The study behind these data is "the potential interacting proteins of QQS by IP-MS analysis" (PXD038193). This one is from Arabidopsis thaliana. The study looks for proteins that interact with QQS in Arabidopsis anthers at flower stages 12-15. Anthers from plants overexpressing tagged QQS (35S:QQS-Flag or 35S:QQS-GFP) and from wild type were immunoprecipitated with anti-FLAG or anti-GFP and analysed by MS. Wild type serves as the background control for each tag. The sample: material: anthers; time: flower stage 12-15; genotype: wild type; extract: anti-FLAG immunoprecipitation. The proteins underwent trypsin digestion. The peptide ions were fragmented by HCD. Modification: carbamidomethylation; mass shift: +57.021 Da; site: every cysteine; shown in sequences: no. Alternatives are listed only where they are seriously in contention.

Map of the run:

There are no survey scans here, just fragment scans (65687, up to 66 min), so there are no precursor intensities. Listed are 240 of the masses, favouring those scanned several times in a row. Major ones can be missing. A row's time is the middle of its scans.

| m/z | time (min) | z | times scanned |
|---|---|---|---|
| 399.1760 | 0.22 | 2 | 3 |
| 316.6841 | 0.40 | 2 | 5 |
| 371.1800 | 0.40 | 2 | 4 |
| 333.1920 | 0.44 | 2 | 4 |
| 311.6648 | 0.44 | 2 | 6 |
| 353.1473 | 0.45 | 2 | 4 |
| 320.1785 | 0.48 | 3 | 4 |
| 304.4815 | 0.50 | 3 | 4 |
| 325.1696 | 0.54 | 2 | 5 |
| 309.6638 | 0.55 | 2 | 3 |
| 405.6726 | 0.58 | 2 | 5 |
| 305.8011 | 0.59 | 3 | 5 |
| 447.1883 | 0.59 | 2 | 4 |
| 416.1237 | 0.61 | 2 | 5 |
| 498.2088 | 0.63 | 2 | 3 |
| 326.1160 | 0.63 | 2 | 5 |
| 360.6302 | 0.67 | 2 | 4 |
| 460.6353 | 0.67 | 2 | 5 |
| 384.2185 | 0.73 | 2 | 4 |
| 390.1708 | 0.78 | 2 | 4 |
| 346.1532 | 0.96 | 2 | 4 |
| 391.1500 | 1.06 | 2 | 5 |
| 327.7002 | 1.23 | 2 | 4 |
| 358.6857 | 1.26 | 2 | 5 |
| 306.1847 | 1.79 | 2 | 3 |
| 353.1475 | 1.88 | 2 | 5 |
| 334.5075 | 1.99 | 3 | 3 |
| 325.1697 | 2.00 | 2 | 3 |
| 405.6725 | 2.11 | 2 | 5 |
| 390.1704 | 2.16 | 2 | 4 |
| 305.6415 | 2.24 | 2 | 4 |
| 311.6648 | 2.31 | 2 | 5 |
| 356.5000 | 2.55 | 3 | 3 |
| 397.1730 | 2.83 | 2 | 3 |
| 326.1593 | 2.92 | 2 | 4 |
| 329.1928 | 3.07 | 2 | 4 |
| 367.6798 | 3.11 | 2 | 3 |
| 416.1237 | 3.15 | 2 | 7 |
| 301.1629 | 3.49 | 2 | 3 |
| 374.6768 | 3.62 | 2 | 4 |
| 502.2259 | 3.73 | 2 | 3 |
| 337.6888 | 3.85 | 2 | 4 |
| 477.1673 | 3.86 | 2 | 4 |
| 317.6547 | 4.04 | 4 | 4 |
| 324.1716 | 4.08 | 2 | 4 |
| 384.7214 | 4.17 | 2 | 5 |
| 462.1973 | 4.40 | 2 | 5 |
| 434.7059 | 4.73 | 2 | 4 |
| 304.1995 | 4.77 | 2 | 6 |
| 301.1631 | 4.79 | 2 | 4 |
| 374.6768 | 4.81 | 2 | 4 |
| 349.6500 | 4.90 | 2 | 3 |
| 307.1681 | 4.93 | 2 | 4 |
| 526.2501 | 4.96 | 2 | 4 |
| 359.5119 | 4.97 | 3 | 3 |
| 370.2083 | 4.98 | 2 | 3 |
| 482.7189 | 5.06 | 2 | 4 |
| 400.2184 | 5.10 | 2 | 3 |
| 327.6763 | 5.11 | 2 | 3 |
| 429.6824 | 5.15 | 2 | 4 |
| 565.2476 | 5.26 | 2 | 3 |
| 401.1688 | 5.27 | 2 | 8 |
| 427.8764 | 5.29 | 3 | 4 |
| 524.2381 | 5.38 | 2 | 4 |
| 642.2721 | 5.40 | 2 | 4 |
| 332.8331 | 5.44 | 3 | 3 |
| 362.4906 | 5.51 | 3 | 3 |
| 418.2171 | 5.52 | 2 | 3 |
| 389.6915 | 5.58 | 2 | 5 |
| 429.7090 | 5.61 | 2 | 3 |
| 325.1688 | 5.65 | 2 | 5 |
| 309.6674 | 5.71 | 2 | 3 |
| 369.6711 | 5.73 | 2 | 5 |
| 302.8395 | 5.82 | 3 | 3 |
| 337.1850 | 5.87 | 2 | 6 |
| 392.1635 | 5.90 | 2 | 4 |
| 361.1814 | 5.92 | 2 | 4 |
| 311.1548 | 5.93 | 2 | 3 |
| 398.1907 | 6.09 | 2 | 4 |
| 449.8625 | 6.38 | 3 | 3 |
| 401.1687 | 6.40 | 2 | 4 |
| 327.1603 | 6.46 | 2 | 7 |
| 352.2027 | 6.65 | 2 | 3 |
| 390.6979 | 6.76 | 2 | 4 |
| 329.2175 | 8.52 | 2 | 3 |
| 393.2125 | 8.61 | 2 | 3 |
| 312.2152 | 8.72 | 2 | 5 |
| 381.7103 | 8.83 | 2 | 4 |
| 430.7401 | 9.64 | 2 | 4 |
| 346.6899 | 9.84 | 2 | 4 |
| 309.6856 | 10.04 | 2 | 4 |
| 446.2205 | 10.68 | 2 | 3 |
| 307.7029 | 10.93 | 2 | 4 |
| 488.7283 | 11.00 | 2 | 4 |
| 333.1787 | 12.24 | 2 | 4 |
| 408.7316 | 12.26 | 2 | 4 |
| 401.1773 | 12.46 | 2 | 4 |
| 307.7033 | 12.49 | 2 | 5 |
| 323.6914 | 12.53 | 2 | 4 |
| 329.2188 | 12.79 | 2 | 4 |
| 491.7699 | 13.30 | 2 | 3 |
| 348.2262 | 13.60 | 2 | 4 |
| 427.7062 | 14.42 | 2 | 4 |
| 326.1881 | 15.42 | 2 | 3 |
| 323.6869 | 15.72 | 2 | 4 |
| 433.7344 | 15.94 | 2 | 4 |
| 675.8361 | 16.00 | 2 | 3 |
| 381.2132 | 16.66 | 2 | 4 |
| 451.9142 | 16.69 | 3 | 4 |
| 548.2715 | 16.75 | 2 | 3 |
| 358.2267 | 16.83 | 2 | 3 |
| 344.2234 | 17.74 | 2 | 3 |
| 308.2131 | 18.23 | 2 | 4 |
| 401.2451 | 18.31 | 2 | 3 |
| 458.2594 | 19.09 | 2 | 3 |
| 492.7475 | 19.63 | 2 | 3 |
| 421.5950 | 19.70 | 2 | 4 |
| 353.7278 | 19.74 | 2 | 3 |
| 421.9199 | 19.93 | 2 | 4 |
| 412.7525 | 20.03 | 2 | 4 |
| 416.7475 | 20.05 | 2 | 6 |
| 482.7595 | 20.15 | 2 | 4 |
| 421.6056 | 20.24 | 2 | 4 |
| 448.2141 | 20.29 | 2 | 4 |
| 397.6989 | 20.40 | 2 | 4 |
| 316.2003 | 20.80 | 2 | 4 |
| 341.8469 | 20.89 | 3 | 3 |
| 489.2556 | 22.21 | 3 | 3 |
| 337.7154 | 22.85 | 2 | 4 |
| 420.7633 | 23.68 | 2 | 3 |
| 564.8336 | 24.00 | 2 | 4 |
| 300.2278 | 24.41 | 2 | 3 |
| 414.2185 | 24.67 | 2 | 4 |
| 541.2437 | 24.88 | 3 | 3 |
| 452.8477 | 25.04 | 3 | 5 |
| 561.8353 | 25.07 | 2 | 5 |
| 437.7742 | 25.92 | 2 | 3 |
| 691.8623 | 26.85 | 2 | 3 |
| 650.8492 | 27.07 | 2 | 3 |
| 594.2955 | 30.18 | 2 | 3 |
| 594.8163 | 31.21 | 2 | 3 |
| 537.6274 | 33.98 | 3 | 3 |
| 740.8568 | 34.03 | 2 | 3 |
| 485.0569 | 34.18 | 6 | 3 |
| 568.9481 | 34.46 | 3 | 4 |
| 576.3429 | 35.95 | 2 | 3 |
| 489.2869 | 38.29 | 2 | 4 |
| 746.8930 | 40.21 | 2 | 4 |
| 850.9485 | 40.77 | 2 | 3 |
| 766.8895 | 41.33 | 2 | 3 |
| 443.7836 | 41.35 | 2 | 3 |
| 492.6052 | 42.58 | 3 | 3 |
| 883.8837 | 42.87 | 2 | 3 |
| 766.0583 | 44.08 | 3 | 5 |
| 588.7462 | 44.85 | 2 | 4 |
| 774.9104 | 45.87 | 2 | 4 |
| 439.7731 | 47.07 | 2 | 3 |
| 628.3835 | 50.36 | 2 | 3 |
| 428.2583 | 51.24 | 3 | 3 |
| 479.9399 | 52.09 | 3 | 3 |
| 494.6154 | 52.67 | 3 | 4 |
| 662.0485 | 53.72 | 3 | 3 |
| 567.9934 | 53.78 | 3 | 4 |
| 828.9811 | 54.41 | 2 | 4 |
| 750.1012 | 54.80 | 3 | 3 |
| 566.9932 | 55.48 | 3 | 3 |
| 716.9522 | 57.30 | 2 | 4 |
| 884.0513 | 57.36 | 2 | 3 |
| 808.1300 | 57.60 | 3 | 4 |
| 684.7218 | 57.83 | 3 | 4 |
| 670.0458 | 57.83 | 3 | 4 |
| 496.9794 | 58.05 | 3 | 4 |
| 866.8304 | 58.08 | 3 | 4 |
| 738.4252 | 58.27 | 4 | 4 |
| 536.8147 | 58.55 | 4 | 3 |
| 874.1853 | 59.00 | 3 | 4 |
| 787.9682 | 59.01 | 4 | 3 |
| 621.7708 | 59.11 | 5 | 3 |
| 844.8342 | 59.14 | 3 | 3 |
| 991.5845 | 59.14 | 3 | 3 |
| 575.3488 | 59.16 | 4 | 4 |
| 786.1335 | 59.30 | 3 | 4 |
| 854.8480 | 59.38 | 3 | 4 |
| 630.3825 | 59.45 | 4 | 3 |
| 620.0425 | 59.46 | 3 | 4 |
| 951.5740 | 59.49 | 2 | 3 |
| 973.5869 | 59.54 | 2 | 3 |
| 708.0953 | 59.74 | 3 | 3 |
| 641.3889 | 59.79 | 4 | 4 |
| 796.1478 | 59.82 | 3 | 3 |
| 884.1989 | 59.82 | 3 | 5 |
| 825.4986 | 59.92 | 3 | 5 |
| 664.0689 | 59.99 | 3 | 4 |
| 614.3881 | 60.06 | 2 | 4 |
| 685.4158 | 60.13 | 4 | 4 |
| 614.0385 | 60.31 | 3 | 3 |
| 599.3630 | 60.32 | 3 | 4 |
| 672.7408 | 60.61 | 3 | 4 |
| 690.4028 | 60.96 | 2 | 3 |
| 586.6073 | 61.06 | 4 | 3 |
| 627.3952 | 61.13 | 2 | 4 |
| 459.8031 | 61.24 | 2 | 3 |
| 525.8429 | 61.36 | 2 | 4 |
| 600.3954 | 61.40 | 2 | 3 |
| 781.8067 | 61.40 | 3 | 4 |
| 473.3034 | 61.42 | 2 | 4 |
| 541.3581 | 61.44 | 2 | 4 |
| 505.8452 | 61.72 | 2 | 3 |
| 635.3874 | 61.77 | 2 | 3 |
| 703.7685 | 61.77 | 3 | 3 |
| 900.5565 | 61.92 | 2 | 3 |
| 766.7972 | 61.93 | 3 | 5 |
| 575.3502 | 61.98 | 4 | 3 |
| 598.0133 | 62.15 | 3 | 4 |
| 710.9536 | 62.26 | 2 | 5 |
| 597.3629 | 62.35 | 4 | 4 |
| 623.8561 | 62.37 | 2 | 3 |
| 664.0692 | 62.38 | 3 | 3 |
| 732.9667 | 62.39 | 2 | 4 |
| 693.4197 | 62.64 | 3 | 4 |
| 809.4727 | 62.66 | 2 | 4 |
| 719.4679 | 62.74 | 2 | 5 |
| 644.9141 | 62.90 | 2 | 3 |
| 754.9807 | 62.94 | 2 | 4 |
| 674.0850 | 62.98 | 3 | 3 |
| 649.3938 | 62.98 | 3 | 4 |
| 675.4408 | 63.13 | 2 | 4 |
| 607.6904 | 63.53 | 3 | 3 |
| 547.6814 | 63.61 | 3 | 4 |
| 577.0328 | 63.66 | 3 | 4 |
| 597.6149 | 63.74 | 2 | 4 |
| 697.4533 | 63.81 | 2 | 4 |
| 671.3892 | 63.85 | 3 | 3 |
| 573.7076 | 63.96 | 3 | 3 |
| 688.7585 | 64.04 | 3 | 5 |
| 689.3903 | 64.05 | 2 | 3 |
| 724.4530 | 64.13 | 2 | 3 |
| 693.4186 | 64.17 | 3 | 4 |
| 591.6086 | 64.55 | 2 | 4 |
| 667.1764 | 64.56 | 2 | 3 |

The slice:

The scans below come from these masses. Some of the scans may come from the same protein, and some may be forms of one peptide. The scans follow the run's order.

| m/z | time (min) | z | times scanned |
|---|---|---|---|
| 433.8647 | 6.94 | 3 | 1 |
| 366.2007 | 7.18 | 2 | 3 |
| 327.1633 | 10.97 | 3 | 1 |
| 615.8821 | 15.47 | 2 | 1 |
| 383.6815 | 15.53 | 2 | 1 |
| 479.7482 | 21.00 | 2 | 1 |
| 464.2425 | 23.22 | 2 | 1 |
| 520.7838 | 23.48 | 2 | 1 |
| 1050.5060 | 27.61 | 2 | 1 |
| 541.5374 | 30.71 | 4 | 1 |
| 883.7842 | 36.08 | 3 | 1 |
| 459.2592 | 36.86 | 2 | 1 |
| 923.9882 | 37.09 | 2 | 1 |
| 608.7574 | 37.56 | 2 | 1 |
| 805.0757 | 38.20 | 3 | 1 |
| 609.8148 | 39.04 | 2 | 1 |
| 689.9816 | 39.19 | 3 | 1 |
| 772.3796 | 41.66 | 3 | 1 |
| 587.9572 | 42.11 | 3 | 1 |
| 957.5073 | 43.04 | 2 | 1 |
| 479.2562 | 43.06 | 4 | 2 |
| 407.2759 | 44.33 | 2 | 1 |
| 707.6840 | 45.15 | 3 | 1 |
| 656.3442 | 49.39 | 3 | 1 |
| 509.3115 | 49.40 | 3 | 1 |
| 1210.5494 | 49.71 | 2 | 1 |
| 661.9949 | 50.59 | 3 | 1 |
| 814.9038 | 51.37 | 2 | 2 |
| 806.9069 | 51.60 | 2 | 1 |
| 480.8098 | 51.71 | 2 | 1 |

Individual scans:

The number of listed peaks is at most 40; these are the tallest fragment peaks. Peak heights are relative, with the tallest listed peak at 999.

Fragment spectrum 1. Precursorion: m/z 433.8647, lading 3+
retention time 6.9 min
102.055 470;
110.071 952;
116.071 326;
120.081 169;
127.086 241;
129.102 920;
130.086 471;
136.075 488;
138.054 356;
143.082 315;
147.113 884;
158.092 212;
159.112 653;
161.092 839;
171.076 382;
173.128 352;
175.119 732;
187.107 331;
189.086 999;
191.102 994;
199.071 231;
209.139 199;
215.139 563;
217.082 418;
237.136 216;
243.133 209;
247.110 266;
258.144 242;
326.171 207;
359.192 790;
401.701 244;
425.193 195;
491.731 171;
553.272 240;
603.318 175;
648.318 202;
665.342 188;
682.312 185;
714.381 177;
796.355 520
Candidate peptides:
1. TSESVNEGHPDK [0.99]
Protein: S-adenosylmethionine synthase 3 (METK3, Q9SJL8) (or a close relative)
Labelled peaks: {"102.055": "imm E", "110.071": "imm H", "129.102": "y1-H2O", "130.086": "y1-NH3", "147.113": "y1", "161.092": "a2", "171.076": "b2-H2O", "189.086": "b2", "359.192": "y3", "491.731": "y9²⁺", "553.272": "y5", "682.312": "y6", "796.355": "y7"}

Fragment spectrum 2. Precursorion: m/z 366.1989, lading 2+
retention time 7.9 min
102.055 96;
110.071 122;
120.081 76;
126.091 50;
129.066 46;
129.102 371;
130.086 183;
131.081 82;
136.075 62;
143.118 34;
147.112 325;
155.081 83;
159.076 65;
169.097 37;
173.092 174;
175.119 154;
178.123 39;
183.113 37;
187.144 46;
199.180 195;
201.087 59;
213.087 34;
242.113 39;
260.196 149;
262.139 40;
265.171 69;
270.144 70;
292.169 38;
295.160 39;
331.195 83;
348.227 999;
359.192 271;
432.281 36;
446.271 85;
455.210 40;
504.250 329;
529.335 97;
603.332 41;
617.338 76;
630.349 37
Candidate peptides:
1. TGTIPDK [0.99]
Protein: S-adenosylmethionine synthase 3 (METK3, Q9SJL8)
Labelled peaks: {"129.102": "y1-H2O", "130.086": "y1-NH3", "131.081": "a2", "147.112": "y1", "159.076": "b2", "242.113": "b3-H2O", "262.139": "y2", "359.192": "y3", "630.349": "y6"}

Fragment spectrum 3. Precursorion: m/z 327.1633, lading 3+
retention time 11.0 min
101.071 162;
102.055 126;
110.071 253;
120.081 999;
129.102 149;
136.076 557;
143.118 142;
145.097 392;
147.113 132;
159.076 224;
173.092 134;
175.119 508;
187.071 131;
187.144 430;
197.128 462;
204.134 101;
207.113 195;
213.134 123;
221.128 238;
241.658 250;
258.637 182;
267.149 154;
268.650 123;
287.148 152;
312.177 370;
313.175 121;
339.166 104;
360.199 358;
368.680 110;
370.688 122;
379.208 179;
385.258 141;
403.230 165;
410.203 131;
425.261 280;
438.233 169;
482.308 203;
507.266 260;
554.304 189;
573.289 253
Candidate peptides:
1. TAAYGHFGR [0.99]
Protein: S-adenosylmethionine synthase 3 (METK3, Q9SJL8) (or a close relative)
Labelled peaks: {"110.071": "imm H", "120.081": "imm F", "136.076": "imm Y", "145.097": "a2", "173.092": "b2", "175.119": "y1", "258.637": "y4²⁺", "287.148": "y5²⁺", "368.680": "y6²⁺", "379.208": "y3", "573.289": "y5"}

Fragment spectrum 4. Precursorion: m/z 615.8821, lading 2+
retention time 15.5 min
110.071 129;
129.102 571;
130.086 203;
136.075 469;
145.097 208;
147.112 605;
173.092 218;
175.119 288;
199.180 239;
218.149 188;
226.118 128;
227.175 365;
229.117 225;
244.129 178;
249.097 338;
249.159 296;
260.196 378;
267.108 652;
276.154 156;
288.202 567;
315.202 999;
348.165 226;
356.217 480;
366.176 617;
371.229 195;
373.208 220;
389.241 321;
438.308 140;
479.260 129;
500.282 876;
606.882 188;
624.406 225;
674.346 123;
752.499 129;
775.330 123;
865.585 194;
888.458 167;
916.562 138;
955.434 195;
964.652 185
Candidate peptides:
1. EHVIKPVIPAK [0.99]
Protein: S-adenosylmethionine synthase 3 (METK3, Q9SJL8)
Labelled peaks: {"110.071": "imm H", "129.102": "y1-H2O", "130.086": "y1-NH3", "147.112": "y1", "218.149": "y2", "249.097": "b2-H2O", "267.108": "b2", "315.202": "y3", "348.165": "b3-H2O", "366.176": "b3", "438.308": "VIKP internal", "479.260": "b4", "624.406": "y6", "752.499": "y7", "865.585": "y8", "916.562": "b8", "964.652": "y9"}

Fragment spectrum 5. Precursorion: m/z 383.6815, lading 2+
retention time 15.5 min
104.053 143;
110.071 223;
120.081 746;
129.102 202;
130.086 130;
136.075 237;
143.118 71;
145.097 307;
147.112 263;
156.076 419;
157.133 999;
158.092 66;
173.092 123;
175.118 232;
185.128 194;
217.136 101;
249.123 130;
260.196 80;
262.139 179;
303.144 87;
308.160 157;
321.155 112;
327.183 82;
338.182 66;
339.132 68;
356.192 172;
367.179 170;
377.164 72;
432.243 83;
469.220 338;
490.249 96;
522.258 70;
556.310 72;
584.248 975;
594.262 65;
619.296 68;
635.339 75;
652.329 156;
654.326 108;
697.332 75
Candidate peptides: not identified

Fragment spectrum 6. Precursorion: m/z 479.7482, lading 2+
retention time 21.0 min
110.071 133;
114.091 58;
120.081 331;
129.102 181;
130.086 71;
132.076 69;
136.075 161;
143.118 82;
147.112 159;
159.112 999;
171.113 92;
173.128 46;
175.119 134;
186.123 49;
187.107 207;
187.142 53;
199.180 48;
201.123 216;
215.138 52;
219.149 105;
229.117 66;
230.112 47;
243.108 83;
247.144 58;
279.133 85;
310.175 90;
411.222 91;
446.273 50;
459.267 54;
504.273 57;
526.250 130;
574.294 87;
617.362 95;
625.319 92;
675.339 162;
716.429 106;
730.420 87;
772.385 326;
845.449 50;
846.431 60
Candidate peptides:
1. SVFVDTYK [0.99]
Protein: S-adenosylmethionine synthase 3 (METK3, Q9SJL8)
Labelled peaks: {"120.081": "imm F", "129.102": "y1-H2O", "130.086": "y1-NH3", "136.075": "imm Y", "147.112": "y1", "159.112": "a2", "187.107": "b2", "219.149": "VF-CO internal", "247.144": "VF internal", "310.175": "y2", "411.222": "y3", "526.250": "y4", "625.319": "y5", "772.385": "y6"}

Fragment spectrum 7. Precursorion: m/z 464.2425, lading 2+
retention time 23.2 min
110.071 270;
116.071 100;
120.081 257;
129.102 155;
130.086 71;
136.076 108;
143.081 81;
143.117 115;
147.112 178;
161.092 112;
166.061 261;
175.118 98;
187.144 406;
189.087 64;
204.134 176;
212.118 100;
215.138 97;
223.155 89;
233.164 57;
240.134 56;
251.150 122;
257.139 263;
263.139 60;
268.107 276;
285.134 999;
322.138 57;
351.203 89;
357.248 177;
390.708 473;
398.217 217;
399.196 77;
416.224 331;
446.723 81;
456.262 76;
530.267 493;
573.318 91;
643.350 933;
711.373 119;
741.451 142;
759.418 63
Candidate peptides:
1. FHLNPSGR [0.99]
Protein: S-adenosylmethionine synthase 3 (METK3, Q9SJL8) (or a close relative)
Labelled peaks: {"110.071": "imm H", "120.081": "imm F", "175.118": "y1", "223.155": "HL-CO internal", "251.150": "HL internal", "257.139": "a2", "285.134": "b2", "390.708": "y7²⁺", "398.217": "b3", "399.196": "y4-NH3", "416.224": "y4", "530.267": "y5", "643.350": "y6"}

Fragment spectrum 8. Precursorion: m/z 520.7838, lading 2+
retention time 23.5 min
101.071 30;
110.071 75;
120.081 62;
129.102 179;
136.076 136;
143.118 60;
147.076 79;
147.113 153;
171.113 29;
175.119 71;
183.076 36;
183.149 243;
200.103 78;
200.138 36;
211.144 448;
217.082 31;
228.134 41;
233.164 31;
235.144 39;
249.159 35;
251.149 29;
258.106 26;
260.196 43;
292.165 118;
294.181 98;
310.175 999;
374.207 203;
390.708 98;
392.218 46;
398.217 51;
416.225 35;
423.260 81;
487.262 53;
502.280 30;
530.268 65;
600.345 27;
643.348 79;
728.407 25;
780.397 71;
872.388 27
Relative to scan 7, this peptide measures about 113.08 Da heavier. Shared peaks include that scan's y1, y4, y5, y6 and y7²⁺. Shifted by that mass: scan 7's b2 to 398.217 (b3 here).
Candidate peptides:
1. IFHLNPSGR [0.90]
Protein: S-adenosylmethionine synthase 3 (METK3, Q9SJL8) (or a close relative)
Labelled peaks: {"110.071": "imm H", "120.081": "imm F", "175.119": "y1", "200.103": "y4-NH3²⁺", "233.164": "a2", "390.708": "y7²⁺", "398.217": "b3", "416.225": "y4", "530.268": "y5", "643.348": "y6"}

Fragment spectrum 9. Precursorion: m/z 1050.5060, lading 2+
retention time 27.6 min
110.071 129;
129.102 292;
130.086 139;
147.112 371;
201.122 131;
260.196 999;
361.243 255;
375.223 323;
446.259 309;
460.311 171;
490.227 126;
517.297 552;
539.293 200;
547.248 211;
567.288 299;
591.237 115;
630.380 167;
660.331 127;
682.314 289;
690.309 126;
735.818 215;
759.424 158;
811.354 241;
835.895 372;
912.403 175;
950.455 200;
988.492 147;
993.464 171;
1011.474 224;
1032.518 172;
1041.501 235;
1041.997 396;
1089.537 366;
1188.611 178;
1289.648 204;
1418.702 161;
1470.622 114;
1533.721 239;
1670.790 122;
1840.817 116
Candidate peptides:
1. ISTQHDETVTNDEIAADLK [0.99]
Protein: S-adenosylmethionine synthase 3 (METK3, Q9SJL8) (or a close relative)
Labelled peaks: {"110.071": "imm H", "129.102": "y1-H2O", "130.086": "y1-NH3", "147.112": "y1", "201.122": "b2", "260.196": "y2", "375.223": "y3", "446.259": "y4", "517.297": "y5", "539.293": "a5", "567.288": "b5", "630.380": "y6", "682.314": "b6", "735.818": "b13²⁺", "759.424": "y7", "811.354": "b7", "835.895": "y15²⁺", "912.403": "b8", "950.455": "y17²⁺", "988.492": "y9", "993.464": "b9-H2O", "1011.474": "b9", "1041.501": "parent-H2O²⁺", "1041.997": "parent-NH3²⁺", "1089.537": "y10", "1188.611": "y11", "1289.648": "y12", "1418.702": "y13", "1470.622": "b13", "1533.721": "y14", "1670.790": "y15", "1840.817": "b17"}

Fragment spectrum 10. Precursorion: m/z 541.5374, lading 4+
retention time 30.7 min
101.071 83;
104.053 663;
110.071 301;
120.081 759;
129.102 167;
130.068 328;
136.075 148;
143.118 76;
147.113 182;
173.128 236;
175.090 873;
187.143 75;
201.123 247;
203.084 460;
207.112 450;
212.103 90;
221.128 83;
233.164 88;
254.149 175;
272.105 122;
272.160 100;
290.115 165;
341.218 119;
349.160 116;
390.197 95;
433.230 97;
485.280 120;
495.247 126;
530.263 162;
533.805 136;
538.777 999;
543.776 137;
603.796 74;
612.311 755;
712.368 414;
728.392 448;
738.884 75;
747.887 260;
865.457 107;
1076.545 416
Candidate peptides:
1. HHIIGQYVVGEGLVQNTGNK [0.45]
2. SLTQILSDMICHHRPARK [0.10]
The fragments do not clearly separate these candidates.
Protein: NADH dehydrogenase [ubiquinone] 1 alpha subcomplex subunit 6 (At3g12260, Q9LHI0), if the peptide is right
Labelled peaks for the first candidate: {"101.071": "imm Q", "110.071": "imm H", "129.102": "y1-H2O", "136.075": "imm Y", "147.113": "y1"}

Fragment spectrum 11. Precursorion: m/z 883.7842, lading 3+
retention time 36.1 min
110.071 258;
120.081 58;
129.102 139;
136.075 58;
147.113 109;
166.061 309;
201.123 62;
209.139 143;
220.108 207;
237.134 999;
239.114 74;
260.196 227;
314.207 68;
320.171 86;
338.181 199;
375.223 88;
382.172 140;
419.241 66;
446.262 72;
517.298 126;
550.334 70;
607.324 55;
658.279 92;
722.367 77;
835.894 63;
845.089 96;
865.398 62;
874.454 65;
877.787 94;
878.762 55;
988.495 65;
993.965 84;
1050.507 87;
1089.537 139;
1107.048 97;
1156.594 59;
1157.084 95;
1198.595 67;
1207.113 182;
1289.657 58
Compared with scan 9, this peptide measures about 549.33 Da heavier. Shared peaks include scan 9's y2, y3, y4, y5, y9, y10, y12 and y15²⁺.
Candidate peptides:
1. VHTVLISTQHDETVTNDEIAADLK [0.99]
Protein: S-adenosylmethionine synthase 3 (METK3, Q9SJL8) (or a close relative)
Labelled peaks: {"110.071": "imm H", "129.102": "y1-H2O", "147.113": "y1", "201.123": "TV internal", "209.139": "a2", "237.134": "b2", "239.114": "HT internal", "260.196": "y2", "314.207": "TVL internal", "320.171": "b3-H2O", "338.181": "b3", "375.223": "y3", "419.241": "b4-H2O", "446.262": "y4", "517.298": "y5", "550.334": "b5", "607.324": "b11-H2O²⁺", "722.367": "b13-H2O²⁺", "835.894": "y15²⁺", "874.454": "y8", "877.787": "parent-H2O³⁺", "988.495": "y9", "993.965": "y18²⁺", "1050.507": "y19²⁺", "1089.537": "y10", "1107.048": "y20²⁺", "1156.594": "y21²⁺", "1198.595": "y22-NH3²⁺", "1207.113": "y22²⁺", "1289.657": "y12"}

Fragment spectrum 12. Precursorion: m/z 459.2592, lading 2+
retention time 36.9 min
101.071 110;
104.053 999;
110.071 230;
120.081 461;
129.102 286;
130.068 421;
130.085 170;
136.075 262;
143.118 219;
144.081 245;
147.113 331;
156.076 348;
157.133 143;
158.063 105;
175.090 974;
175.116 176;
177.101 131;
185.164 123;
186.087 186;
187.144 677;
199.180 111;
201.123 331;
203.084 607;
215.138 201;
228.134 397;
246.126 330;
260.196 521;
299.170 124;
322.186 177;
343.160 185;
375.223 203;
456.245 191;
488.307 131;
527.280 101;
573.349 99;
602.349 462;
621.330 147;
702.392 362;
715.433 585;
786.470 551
Candidate peptides:
1. MAINLDLK [0.99]
Protein: S-adenosylmethionine synthase 3 (METK3, Q9SJL8)
Labelled peaks: {"104.053": "imm M", "129.102": "y1-H2O", "130.085": "y1-NH3", "147.113": "y1", "175.090": "a2", "203.084": "b2", "228.134": "IN internal", "260.196": "y2", "299.170": "AIN internal", "343.160": "NLD internal", "375.223": "y3", "456.245": "INLD internal", "488.307": "y4", "602.349": "y5", "715.433": "y6", "786.470": "y7"}

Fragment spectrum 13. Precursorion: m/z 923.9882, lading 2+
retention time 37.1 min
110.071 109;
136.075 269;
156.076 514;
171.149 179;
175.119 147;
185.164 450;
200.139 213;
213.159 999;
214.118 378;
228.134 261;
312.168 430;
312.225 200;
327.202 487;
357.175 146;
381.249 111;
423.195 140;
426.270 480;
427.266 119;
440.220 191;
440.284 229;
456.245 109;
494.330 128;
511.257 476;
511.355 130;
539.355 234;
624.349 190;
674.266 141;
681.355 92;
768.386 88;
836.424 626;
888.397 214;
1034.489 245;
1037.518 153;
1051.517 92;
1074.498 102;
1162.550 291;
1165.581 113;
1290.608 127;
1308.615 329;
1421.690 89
Candidate peptides:
1. VLVNIEQQSPDIAQGVH [0.99]
Protein: S-adenosylmethionine synthase 3 (METK3, Q9SJL8) (or a close relative)
Labelled peaks: {"110.071": "imm H", "156.076": "y1", "185.164": "a2", "200.139": "NI-CO internal", "213.159": "b2", "214.118": "VN internal", "228.134": "NI internal", "312.168": "y3", "312.225": "b3", "327.202": "LVN internal", "357.175": "NIE internal", "423.195": "y4-NH3", "426.270": "b4", "440.220": "y4", "440.284": "LVNI internal", "456.245": "VNIE internal", "511.257": "y5", "539.355": "b5", "624.349": "y6", "768.386": "y14²⁺", "836.424": "y8", "1034.489": "y10-NH3", "1051.517": "y10", "1162.550": "y11-NH3", "1290.608": "y12-H2O", "1308.615": "y12", "1421.690": "y13"}

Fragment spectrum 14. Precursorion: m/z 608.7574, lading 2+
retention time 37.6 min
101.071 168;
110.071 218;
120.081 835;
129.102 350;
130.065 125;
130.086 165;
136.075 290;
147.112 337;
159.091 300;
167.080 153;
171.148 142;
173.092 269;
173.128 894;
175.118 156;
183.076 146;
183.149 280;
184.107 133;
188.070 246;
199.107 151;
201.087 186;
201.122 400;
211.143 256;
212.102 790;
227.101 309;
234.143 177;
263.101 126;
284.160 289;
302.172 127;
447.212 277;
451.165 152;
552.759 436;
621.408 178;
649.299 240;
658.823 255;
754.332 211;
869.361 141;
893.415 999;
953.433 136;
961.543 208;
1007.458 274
Candidate peptides:
1. EAFDFRPGM[+15.9949]M [0.45]
2. EAFDFRPGMM[+15.9949] [0.10]
Same sequence; the site is what is uncertain.
Protein: S-adenosylmethionine synthase 3 (METK3, Q9SJL8), if the peptide is right
Labelled peaks for the first candidate: {"120.081": "imm F", "173.092": "a2", "183.076": "b2-H2O", "201.087": "b2", "451.165": "y4", "754.332": "y6", "869.361": "y7"}

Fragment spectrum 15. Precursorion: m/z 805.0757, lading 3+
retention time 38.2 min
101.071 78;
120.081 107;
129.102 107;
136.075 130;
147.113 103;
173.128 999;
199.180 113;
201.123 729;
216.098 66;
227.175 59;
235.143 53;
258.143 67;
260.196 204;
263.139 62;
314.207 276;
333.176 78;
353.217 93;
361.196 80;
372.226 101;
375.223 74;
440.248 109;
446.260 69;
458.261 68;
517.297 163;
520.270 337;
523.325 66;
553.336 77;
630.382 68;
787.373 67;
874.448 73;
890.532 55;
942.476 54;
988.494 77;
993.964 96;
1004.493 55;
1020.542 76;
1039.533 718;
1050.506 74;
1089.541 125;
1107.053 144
Against scan 11, the neutral mass is about 236.13 Da lighter. Shared peaks include scan 11's y4, y5, y8, y9, y10, y18²⁺, y19²⁺ and y20²⁺. Shifted by that mass: that scan's b5 to 314.207 (b3 here).
Candidate peptides:
1. TVLISTQHDETVTNDEIAADLK [0.99]
Protein: S-adenosylmethionine synthase 3 (METK3, Q9SJL8) (or a close relative)
Labelled peaks: {"101.071": "imm Q", "129.102": "y1-H2O", "147.113": "y1", "173.128": "a2", "199.180": "LI-CO internal", "201.123": "b2", "216.098": "TN internal", "227.175": "LI internal", "260.196": "y2", "314.207": "b3", "375.223": "y3", "446.260": "y4", "517.297": "y5", "630.382": "y6", "874.448": "y8", "988.494": "y9", "993.964": "y18²⁺", "1050.506": "y19²⁺", "1089.541": "y10", "1107.053": "y20²⁺"}

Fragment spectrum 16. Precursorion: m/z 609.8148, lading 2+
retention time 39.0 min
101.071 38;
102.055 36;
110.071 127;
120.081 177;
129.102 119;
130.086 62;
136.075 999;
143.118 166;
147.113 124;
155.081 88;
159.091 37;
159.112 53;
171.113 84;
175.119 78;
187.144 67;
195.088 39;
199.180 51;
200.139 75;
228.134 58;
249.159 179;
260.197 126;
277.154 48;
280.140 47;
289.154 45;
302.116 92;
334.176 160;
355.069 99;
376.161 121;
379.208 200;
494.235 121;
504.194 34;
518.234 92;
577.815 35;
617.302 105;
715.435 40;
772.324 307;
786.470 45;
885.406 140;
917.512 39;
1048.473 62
Against scan 12, the neutral mass is about 301.11 Da heavier. Recurring here: scan 12's y1, y2, y6 and y7. Moved by the same mass: scan 12's b2 to 504.194 (b5 here).
Candidate peptides:
1. PGM[+15.9949]MAINLDLK [0.90]
Protein: S-adenosylmethionine synthase 3 (METK3, Q9SJL8)
Labelled peaks: {"129.102": "y1-H2O", "130.086": "y1-NH3", "147.113": "y1", "155.081": "b2", "260.197": "y2", "302.116": "b3", "504.194": "b5", "577.815": "parent-CH4SO²⁺", "715.435": "y6", "786.470": "y7", "917.512": "y8"}

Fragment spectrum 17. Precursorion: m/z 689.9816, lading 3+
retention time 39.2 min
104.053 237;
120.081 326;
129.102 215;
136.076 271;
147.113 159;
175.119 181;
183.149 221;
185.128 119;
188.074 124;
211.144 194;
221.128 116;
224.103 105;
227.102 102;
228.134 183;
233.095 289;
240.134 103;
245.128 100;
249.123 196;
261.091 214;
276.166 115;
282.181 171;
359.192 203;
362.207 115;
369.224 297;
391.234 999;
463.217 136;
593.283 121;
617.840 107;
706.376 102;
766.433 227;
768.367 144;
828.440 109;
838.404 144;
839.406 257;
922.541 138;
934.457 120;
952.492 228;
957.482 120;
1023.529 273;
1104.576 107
Candidate peptides:
1. METFLFTSESVNEGHPDK [0.60]
Protein: S-adenosylmethionine synthase 3 (METK3, Q9SJL8) (or a close relative), if the peptide is right
Labelled peaks: {"104.053": "imm M", "120.081": "imm F", "129.102": "y1-H2O", "147.113": "y1", "233.095": "a2", "261.091": "b2", "359.192": "y3"}

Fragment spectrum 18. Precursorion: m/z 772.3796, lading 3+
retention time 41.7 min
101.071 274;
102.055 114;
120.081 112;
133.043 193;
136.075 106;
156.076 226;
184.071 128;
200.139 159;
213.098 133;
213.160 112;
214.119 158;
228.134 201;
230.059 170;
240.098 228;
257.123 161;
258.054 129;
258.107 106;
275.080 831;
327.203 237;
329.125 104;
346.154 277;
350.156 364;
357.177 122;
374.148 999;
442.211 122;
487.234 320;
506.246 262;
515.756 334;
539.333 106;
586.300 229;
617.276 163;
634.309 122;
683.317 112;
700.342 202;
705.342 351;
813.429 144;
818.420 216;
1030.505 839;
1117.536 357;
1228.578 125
Candidate peptides:
1. CNVLVNIEQQSPDIAQGVHGH [0.99]
Protein: S-adenosylmethionine synthase 3 (METK3, Q9SJL8)
Labelled peaks: {"101.071": "imm Q", "102.055": "imm E", "133.043": "a1", "156.076": "y1", "200.139": "NI-CO internal", "213.098": "y2", "213.160": "VL internal", "214.119": "NV internal", "228.134": "NI internal", "240.098": "EQ-H2O internal", "257.123": "QQ internal", "258.054": "b2-NH3", "258.107": "EQ internal", "275.080": "b2", "327.203": "NVL internal", "346.154": "a3", "350.156": "y3", "357.177": "NIE internal", "374.148": "b3", "487.234": "b4", "506.246": "y5", "515.756": "y10²⁺", "586.300": "b5", "617.276": "y6-NH3", "634.309": "y6", "683.317": "b6-NH3", "700.342": "b6", "705.342": "y7", "813.429": "b7", "818.420": "y8", "1030.505": "y10", "1117.536": "y11", "1228.578": "y12-NH3"}

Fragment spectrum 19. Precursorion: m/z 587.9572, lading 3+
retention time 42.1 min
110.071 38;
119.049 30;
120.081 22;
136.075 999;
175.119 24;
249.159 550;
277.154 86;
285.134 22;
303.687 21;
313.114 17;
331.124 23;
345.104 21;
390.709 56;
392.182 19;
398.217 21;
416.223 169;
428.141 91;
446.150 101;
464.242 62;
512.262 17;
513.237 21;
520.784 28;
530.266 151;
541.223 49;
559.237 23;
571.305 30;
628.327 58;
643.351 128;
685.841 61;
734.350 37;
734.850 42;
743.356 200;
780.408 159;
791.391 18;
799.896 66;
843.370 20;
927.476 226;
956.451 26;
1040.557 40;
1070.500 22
Relative to scan 8, this peptide measures about 721.30 Da heavier. The peaks in common include scan 8's y1, y4, y5, y6 and y7²⁺.
Candidate peptides:
1. YLDDNTIFHLNPSGR [0.99]
Protein: S-adenosylmethionine synthase 3 (METK3, Q9SJL8)
Labelled peaks: {"110.071": "imm H", "120.081": "imm F", "136.075": "imm Y", "175.119": "y1", "249.159": "a2", "277.154": "b2", "285.134": "FH internal", "313.114": "DNT-H2O internal", "331.124": "DNT internal", "345.104": "DDN internal", "390.709": "y7²⁺", "392.182": "b3", "398.217": "y4-H2O", "416.223": "y4", "446.150": "DDNT internal", "464.242": "y8²⁺", "512.262": "FHLN internal", "513.237": "y5-NH3", "520.784": "y9²⁺", "530.266": "y5", "571.305": "y10²⁺", "628.327": "y11²⁺", "643.351": "y6", "685.841": "y12²⁺", "734.350": "y13-H2O²⁺", "734.850": "y13-H2O²⁺+i", "743.356": "y13²⁺", "780.408": "y7", "791.391": "y14-NH3²⁺", "799.896": "y14²⁺", "927.476": "y8", "1040.557": "y9"}

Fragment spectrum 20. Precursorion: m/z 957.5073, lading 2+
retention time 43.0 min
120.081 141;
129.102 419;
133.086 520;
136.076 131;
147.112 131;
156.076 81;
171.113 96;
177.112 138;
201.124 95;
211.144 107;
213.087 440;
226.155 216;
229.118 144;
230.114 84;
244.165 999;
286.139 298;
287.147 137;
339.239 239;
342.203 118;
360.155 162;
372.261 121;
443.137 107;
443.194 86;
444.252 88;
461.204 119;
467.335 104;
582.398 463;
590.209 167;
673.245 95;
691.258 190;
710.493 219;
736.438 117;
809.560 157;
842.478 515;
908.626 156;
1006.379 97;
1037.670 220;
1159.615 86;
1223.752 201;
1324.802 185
Candidate peptides:
1. DDPDFTWEVVKPLKPK [0.99]
Protein: S-adenosylmethionine synthase 3 (METK3, Q9SJL8)
Labelled peaks: {"120.081": "imm F", "129.102": "y1-H2O", "147.112": "y1", "201.124": "EV-CO internal", "211.144": "PL internal", "213.087": "DP internal", "226.155": "y2-H2O", "229.118": "EV internal", "244.165": "y2", "339.239": "KPL internal", "360.155": "PDF internal", "372.261": "y3", "443.137": "b4", "461.204": "PDFT internal", "467.335": "y4-H2O", "582.398": "y5", "590.209": "b5", "673.245": "b6-H2O", "691.258": "b6", "710.493": "y6", "736.438": "y12²⁺", "809.560": "y7", "842.478": "y14²⁺", "908.626": "y8", "1006.379": "b8", "1037.670": "y9", "1223.752": "y10", "1324.802": "y11"}

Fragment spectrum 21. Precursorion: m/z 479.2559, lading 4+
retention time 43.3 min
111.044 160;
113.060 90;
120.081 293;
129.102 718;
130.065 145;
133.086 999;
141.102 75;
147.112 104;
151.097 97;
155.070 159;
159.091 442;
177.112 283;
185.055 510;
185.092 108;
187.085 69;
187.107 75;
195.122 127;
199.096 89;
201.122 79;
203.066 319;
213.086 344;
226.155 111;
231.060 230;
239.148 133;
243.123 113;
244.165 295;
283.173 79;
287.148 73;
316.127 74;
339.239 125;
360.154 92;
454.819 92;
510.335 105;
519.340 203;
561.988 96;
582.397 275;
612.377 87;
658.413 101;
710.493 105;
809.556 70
Same neutral mass as scan 20, in a different charge state and at about the same time. Shared peaks include scan 20's y1, y2, y5, y6 and y7.
Candidate peptides:
1. DDPDFTWEVVKPLKPK [0.99]
Protein: S-adenosylmethionine synthase 3 (METK3, Q9SJL8)
Labelled peaks: {"120.081": "imm F", "129.102": "y1-H2O", "147.112": "y1", "159.091": "imm W", "203.066": "a2", "226.155": "y2-H2O", "231.060": "b2", "244.165": "y2", "339.239": "KPL internal", "360.154": "PDF internal", "454.819": "y8²⁺", "510.335": "y9-H2O²⁺", "519.340": "y9²⁺", "561.988": "y14³⁺", "582.397": "y5", "612.377": "y10²⁺", "710.493": "y6", "809.556": "y7"}

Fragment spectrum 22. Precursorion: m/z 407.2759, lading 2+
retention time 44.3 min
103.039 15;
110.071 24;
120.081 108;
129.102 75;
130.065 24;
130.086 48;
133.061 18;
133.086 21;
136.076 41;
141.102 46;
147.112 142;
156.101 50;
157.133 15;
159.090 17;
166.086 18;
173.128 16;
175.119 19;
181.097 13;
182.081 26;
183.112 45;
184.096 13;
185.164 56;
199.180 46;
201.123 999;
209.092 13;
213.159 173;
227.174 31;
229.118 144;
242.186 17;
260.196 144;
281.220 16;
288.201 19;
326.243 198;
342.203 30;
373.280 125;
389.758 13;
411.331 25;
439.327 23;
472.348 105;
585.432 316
Candidate peptides:
1. DILVLIK [0.95]
Protein: S-adenosylmethionine synthase 3 (METK3, Q9SJL8)
Labelled peaks: {"129.102": "y1-H2O", "130.086": "y1-NH3", "147.112": "y1", "185.164": "LV-CO internal", "199.180": "IL-CO internal", "201.123": "a2", "213.159": "LV internal", "227.174": "IL internal", "229.118": "b2", "242.186": "y2-H2O", "260.196": "y2", "326.243": "ILV internal", "342.203": "b3", "373.280": "y3", "439.327": "ILVL internal", "472.348": "y4", "585.432": "y5"}

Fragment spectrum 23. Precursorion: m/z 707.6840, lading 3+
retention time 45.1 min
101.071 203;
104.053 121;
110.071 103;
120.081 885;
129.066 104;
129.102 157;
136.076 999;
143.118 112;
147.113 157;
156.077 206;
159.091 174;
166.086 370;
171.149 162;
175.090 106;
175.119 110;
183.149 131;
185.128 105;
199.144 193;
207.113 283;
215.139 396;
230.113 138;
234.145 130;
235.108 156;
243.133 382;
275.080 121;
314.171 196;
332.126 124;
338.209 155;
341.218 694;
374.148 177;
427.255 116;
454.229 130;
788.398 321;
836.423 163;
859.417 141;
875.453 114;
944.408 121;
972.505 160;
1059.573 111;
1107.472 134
Candidate peptides:
1. CNVLVNIEQQSPDIAQGVH [0.40]
Protein: S-adenosylmethionine synthase 3 (METK3, Q9SJL8), if the peptide is right
Labelled peaks: {"101.071": "imm Q", "110.071": "imm H", "156.077": "y1", "275.080": "b2", "374.148": "b3", "836.423": "y8", "972.505": "y18-NH3²⁺"}

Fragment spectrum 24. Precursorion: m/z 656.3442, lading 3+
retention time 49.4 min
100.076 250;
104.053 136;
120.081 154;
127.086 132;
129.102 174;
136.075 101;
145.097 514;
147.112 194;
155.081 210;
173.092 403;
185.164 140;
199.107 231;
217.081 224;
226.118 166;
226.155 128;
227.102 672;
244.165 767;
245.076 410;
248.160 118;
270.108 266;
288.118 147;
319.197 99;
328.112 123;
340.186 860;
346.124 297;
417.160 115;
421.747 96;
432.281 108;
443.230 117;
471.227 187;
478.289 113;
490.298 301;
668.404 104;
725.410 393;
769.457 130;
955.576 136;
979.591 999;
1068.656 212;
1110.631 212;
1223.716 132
Candidate peptides:
1. ATDETPELMPLTHVLATK [0.99]
Protein: S-adenosylmethionine synthase 3 (METK3, Q9SJL8) (or a close relative)
Labelled peaks: {"104.053": "imm M", "129.102": "y1-H2O", "145.097": "a2", "147.112": "y1", "155.081": "b2-H2O", "173.092": "b2", "199.107": "TP internal", "217.081": "TD internal", "227.102": "PE internal", "245.076": "DE internal", "248.160": "y2", "270.108": "b3-H2O", "288.118": "b3", "319.197": "y3", "328.112": "TDE-H2O internal", "340.186": "PEL internal", "346.124": "TDE internal", "417.160": "b4", "432.281": "y4", "443.230": "MPLT internal", "471.227": "PELM internal", "490.298": "y9²⁺", "668.404": "y6", "725.410": "y13²⁺", "769.457": "y7", "979.591": "y9", "1110.631": "y10", "1223.716": "y11"}

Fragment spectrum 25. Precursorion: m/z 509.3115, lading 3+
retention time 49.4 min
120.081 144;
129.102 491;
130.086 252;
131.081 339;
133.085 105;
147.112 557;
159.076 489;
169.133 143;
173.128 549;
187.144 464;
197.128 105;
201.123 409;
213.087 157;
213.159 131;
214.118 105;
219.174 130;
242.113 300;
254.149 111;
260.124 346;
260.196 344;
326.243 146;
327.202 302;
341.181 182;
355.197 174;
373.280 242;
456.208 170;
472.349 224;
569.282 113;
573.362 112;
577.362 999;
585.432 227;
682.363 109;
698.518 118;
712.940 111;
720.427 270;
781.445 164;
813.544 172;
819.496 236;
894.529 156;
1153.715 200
Against scan 22, the neutral mass is about 712.38 Da heavier. Shared peaks include scan 22's y1, y2, y3, y4 and y5.
Candidate peptides:
1. TGTIPDKDILVLIK [0.99]
Protein: S-adenosylmethionine synthase 3 (METK3, Q9SJL8)
Labelled peaks: {"129.102": "y1-H2O", "130.086": "y1-NH3", "131.081": "a2", "147.112": "y1", "159.076": "b2", "187.144": "y3²⁺", "213.087": "PD internal", "213.159": "LV internal", "242.113": "b3-H2O", "260.124": "b3", "260.196": "y2", "326.243": "ILV internal", "341.181": "PDK internal", "355.197": "b4-H2O", "373.280": "y3", "456.208": "PDKD internal", "472.349": "y4", "577.362": "y10²⁺", "585.432": "y5", "698.518": "y6", "712.940": "y13²⁺", "813.544": "y7", "1153.715": "y10"}

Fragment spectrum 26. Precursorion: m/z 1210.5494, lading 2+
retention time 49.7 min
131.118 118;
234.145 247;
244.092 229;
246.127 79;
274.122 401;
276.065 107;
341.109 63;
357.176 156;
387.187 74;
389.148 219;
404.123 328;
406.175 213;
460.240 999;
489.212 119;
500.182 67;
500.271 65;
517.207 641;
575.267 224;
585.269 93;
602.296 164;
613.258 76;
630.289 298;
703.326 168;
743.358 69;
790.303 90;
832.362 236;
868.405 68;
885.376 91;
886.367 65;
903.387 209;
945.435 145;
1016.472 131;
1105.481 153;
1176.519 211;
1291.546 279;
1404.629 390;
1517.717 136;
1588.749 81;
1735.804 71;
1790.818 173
Candidate peptides:
1. LCDQISDAILDACLEQDPESK [0.99]
Protein: S-adenosylmethionine synthase 3 (METK3, Q9SJL8) (or a close relative)
Labelled peaks: {"234.145": "y2", "244.092": "DQ internal", "246.127": "a2", "274.122": "b2", "276.065": "CD internal", "357.176": "DQI internal", "387.187": "ISDA internal", "389.148": "b3", "404.123": "CDQ internal", "460.240": "y4", "489.212": "a4", "500.182": "b4-NH3", "517.207": "b4", "575.267": "y5", "602.296": "a5", "613.258": "b5-NH3", "630.289": "b5", "703.326": "y6", "885.376": "b8-H2O", "886.367": "b8-NH3", "903.387": "b8", "1016.472": "b9", "1105.481": "y9", "1176.519": "y10", "1291.546": "y11", "1404.629": "y12", "1517.717": "y13", "1790.818": "y16"}

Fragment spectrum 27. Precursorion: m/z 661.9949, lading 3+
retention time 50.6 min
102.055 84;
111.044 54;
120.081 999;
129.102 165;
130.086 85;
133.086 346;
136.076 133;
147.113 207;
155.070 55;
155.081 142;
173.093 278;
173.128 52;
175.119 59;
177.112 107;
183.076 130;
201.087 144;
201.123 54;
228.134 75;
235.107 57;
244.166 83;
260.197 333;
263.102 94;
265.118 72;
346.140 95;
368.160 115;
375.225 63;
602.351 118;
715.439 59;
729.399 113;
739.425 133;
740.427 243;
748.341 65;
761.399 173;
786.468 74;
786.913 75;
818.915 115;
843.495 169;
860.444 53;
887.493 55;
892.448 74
Candidate peptides:
1. EAFDFRPGM[+15.9949]MAINLDLK [0.50]
2. EAFDFRPGMM[+15.9949]AINLDLK [0.50]
Same sequence; the site is what is uncertain.
Protein: S-adenosylmethionine synthase 3 (METK3, Q9SJL8)
Labelled peaks for the first candidate: {"102.055": "a1", "120.081": "imm F", "129.102": "y1-H2O", "130.086": "y1-NH3", "147.113": "y1", "155.081": "PG internal", "173.093": "a2", "183.076": "b2-H2O", "201.087": "b2", "228.134": "IN internal", "235.107": "FD-CO internal", "260.197": "y2", "263.102": "FD internal", "375.225": "y3", "602.351": "y5", "715.439": "y6", "729.399": "y13-CH4SO²⁺", "748.341": "b6-H2O", "761.399": "y13²⁺", "786.468": "y7", "786.913": "y14-CH4SO²⁺", "818.915": "y14²⁺", "860.444": "y15-CH4SO²⁺", "892.448": "y15²⁺"}

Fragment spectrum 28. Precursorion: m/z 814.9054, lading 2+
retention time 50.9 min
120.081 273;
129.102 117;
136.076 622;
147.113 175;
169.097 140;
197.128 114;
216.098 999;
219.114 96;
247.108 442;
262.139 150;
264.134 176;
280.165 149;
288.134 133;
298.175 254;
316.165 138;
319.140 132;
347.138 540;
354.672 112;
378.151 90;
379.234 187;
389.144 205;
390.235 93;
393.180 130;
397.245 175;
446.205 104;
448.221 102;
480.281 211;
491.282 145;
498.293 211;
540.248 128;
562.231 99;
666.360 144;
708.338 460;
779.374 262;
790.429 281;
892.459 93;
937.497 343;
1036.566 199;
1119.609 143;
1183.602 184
Candidate peptides:
1. TNMVM[+15.9949]VFGEITTAAK [0.99]
Protein: S-adenosylmethionine synthase 3 (METK3, Q9SJL8)
Labelled peaks: {"120.081": "imm F", "129.102": "y1-H2O", "147.113": "y1", "216.098": "b2", "319.140": "a3", "347.138": "b3", "378.151": "MVM[+15.9949] internal", "390.235": "y4", "446.205": "b4", "491.282": "y5", "790.429": "y8", "937.497": "y9", "1036.566": "y10", "1119.609": "y11-CH4SO", "1183.602": "y11"}

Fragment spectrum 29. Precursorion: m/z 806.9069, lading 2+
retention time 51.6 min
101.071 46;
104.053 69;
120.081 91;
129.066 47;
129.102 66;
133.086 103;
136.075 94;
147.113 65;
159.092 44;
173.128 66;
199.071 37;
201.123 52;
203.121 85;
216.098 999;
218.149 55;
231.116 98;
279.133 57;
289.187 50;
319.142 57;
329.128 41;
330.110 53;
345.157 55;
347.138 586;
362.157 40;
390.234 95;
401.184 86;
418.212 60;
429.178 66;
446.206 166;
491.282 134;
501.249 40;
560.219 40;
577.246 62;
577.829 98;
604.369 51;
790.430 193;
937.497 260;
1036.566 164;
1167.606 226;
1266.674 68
Relative to scan 28, the neutral mass is about 16.00 Da lighter. Shared peaks include scan 28's b3, b4, y1, y4, y5, y8, y9 and y10. Shifted by that mass: that scan's y11 to 1167.606.
Candidate peptides:
1. TNMVMVFGEITTAAK [0.99]
Protein: S-adenosylmethionine synthase 3 (METK3, Q9SJL8)
Labelled peaks: {"104.053": "imm M", "120.081": "imm F", "129.102": "y1-H2O", "147.113": "y1", "199.071": "b2-NH3", "201.123": "y2-NH3", "203.121": "MV-CO internal", "216.098": "b2", "218.149": "y2", "231.116": "MV internal", "289.187": "y3", "319.142": "a3", "329.128": "b3-H2O", "330.110": "b3-NH3", "345.157": "NMV internal", "347.138": "b3", "362.157": "MVM internal", "390.234": "y4", "418.212": "a4", "429.178": "b4-NH3", "446.206": "b4", "491.282": "y5", "560.219": "b5-NH3", "577.246": "b5", "604.369": "y6", "790.430": "y8", "937.497": "y9", "1036.566": "y10", "1167.606": "y11", "1266.674": "y12"}

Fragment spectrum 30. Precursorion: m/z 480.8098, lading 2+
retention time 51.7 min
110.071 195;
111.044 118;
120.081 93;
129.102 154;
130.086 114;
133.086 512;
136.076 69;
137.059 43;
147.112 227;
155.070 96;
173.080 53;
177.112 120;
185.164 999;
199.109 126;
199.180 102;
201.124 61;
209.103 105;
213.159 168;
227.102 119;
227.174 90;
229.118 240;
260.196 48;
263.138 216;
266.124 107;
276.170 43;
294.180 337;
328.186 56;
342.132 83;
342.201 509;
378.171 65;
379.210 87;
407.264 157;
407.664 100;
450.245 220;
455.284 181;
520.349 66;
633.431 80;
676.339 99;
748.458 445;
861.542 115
Candidate peptides:
1. VIDLLIFK [0.99]
Protein: NADH dehydrogenase [ubiquinone] 1 alpha subcomplex subunit 6 (At3g12260, Q9LHI0)
Labelled peaks: {"120.081": "imm F", "129.102": "y1-H2O", "130.086": "y1-NH3", "147.112": "y1", "185.164": "a2", "199.180": "LL-CO internal", "201.124": "ID-CO internal", "213.159": "b2", "227.174": "LL internal", "229.118": "ID internal", "276.170": "y2-H2O", "294.180": "y2", "328.186": "b3", "342.201": "IDL internal", "407.264": "y3", "455.284": "IDLL internal", "520.349": "y4", "633.431": "y5", "748.458": "y6", "861.542": "y7"}
Looks chimeric with: AHGLAPEIPEDLYHLIK [z=4] - b2 209.103, y2 260.196, b3 266.124, b4 379.210, b5 450.245, b7 676.339

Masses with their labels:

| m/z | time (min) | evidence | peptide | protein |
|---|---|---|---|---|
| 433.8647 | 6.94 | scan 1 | TSESVNEGHPDK | METK3 (or a close relative) |
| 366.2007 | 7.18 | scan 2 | TGTIPDK | METK3 |
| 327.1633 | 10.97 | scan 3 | TAAYGHFGR | METK3 (or a close relative) |
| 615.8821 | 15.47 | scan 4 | EHVIKPVIPAK | METK3 |
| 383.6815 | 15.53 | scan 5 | unknown | - |
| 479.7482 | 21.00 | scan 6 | SVFVDTYK | METK3 |
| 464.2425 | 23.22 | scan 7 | FHLNPSGR | METK3 (or a close relative) |
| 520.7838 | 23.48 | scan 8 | IFHLNPSGR | METK3 (or a close relative) |
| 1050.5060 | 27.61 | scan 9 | ISTQHDETVTNDEIAADLK | METK3 (or a close relative) |
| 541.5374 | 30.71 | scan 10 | HHIIGQYVVGEGLVQNTGNK (only a guess) | At3g12260, if the peptide is right |
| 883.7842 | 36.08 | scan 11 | VHTVLISTQHDETVTNDEIAADLK | METK3 (or a close relative) |
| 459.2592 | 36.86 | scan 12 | MAINLDLK | METK3 |
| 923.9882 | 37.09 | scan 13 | VLVNIEQQSPDIAQGVH | METK3 (or a close relative) |
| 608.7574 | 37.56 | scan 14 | EAFDFRPGM[+15.9949]M (only a guess) | METK3, if the peptide is right |
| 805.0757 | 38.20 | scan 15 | TVLISTQHDETVTNDEIAADLK | METK3 (or a close relative) |
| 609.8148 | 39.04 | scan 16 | PGM[+15.9949]MAINLDLK | METK3 |
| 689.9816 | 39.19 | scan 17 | METFLFTSESVNEGHPDK (uncertain) | METK3 (or a close relative), if the peptide is right |
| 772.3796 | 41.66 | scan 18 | CNVLVNIEQQSPDIAQGVHGH | METK3 |
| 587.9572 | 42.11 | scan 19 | YLDDNTIFHLNPSGR | METK3 |
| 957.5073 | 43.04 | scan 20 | DDPDFTWEVVKPLKPK | METK3 |
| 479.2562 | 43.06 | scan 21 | DDPDFTWEVVKPLKPK | METK3 |
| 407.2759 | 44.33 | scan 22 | DILVLIK | METK3 |
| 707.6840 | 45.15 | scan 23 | CNVLVNIEQQSPDIAQGVH (only a guess) | METK3, if the peptide is right |
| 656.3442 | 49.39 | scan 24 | ATDETPELMPLTHVLATK | METK3 (or a close relative) |
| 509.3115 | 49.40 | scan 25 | TGTIPDKDILVLIK | METK3 |
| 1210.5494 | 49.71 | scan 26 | LCDQISDAILDACLEQDPESK | METK3 (or a close relative) |
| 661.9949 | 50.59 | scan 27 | EAFDFRPGM[+15.9949]MAINLDLK (site uncertain) | METK3 |
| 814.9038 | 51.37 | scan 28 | TNMVM[+15.9949]VFGEITTAAK | METK3 |
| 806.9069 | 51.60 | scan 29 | TNMVMVFGEITTAAK | METK3 |
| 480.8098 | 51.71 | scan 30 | VIDLLIFK | At3g12260 |

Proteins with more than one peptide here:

- Scans 1, 2, 3, 4, 6, 7, 8, 9, 11, 12, 13, 15, 16, 18, 19, 20, 21, 22, 24, 25, 26, 27, 28 and 29: 22 peptides of S-adenosylmethionine synthase 3 (METK3, Q9SJL8). These scans cover residues 7-39, 48-62, 90-110, 130-147, 188-237, 317-355 and 365-389 of its 390 residues. 10 of the peptides could also come from a close relative. Scans 14, 17 and 23 may belong here too.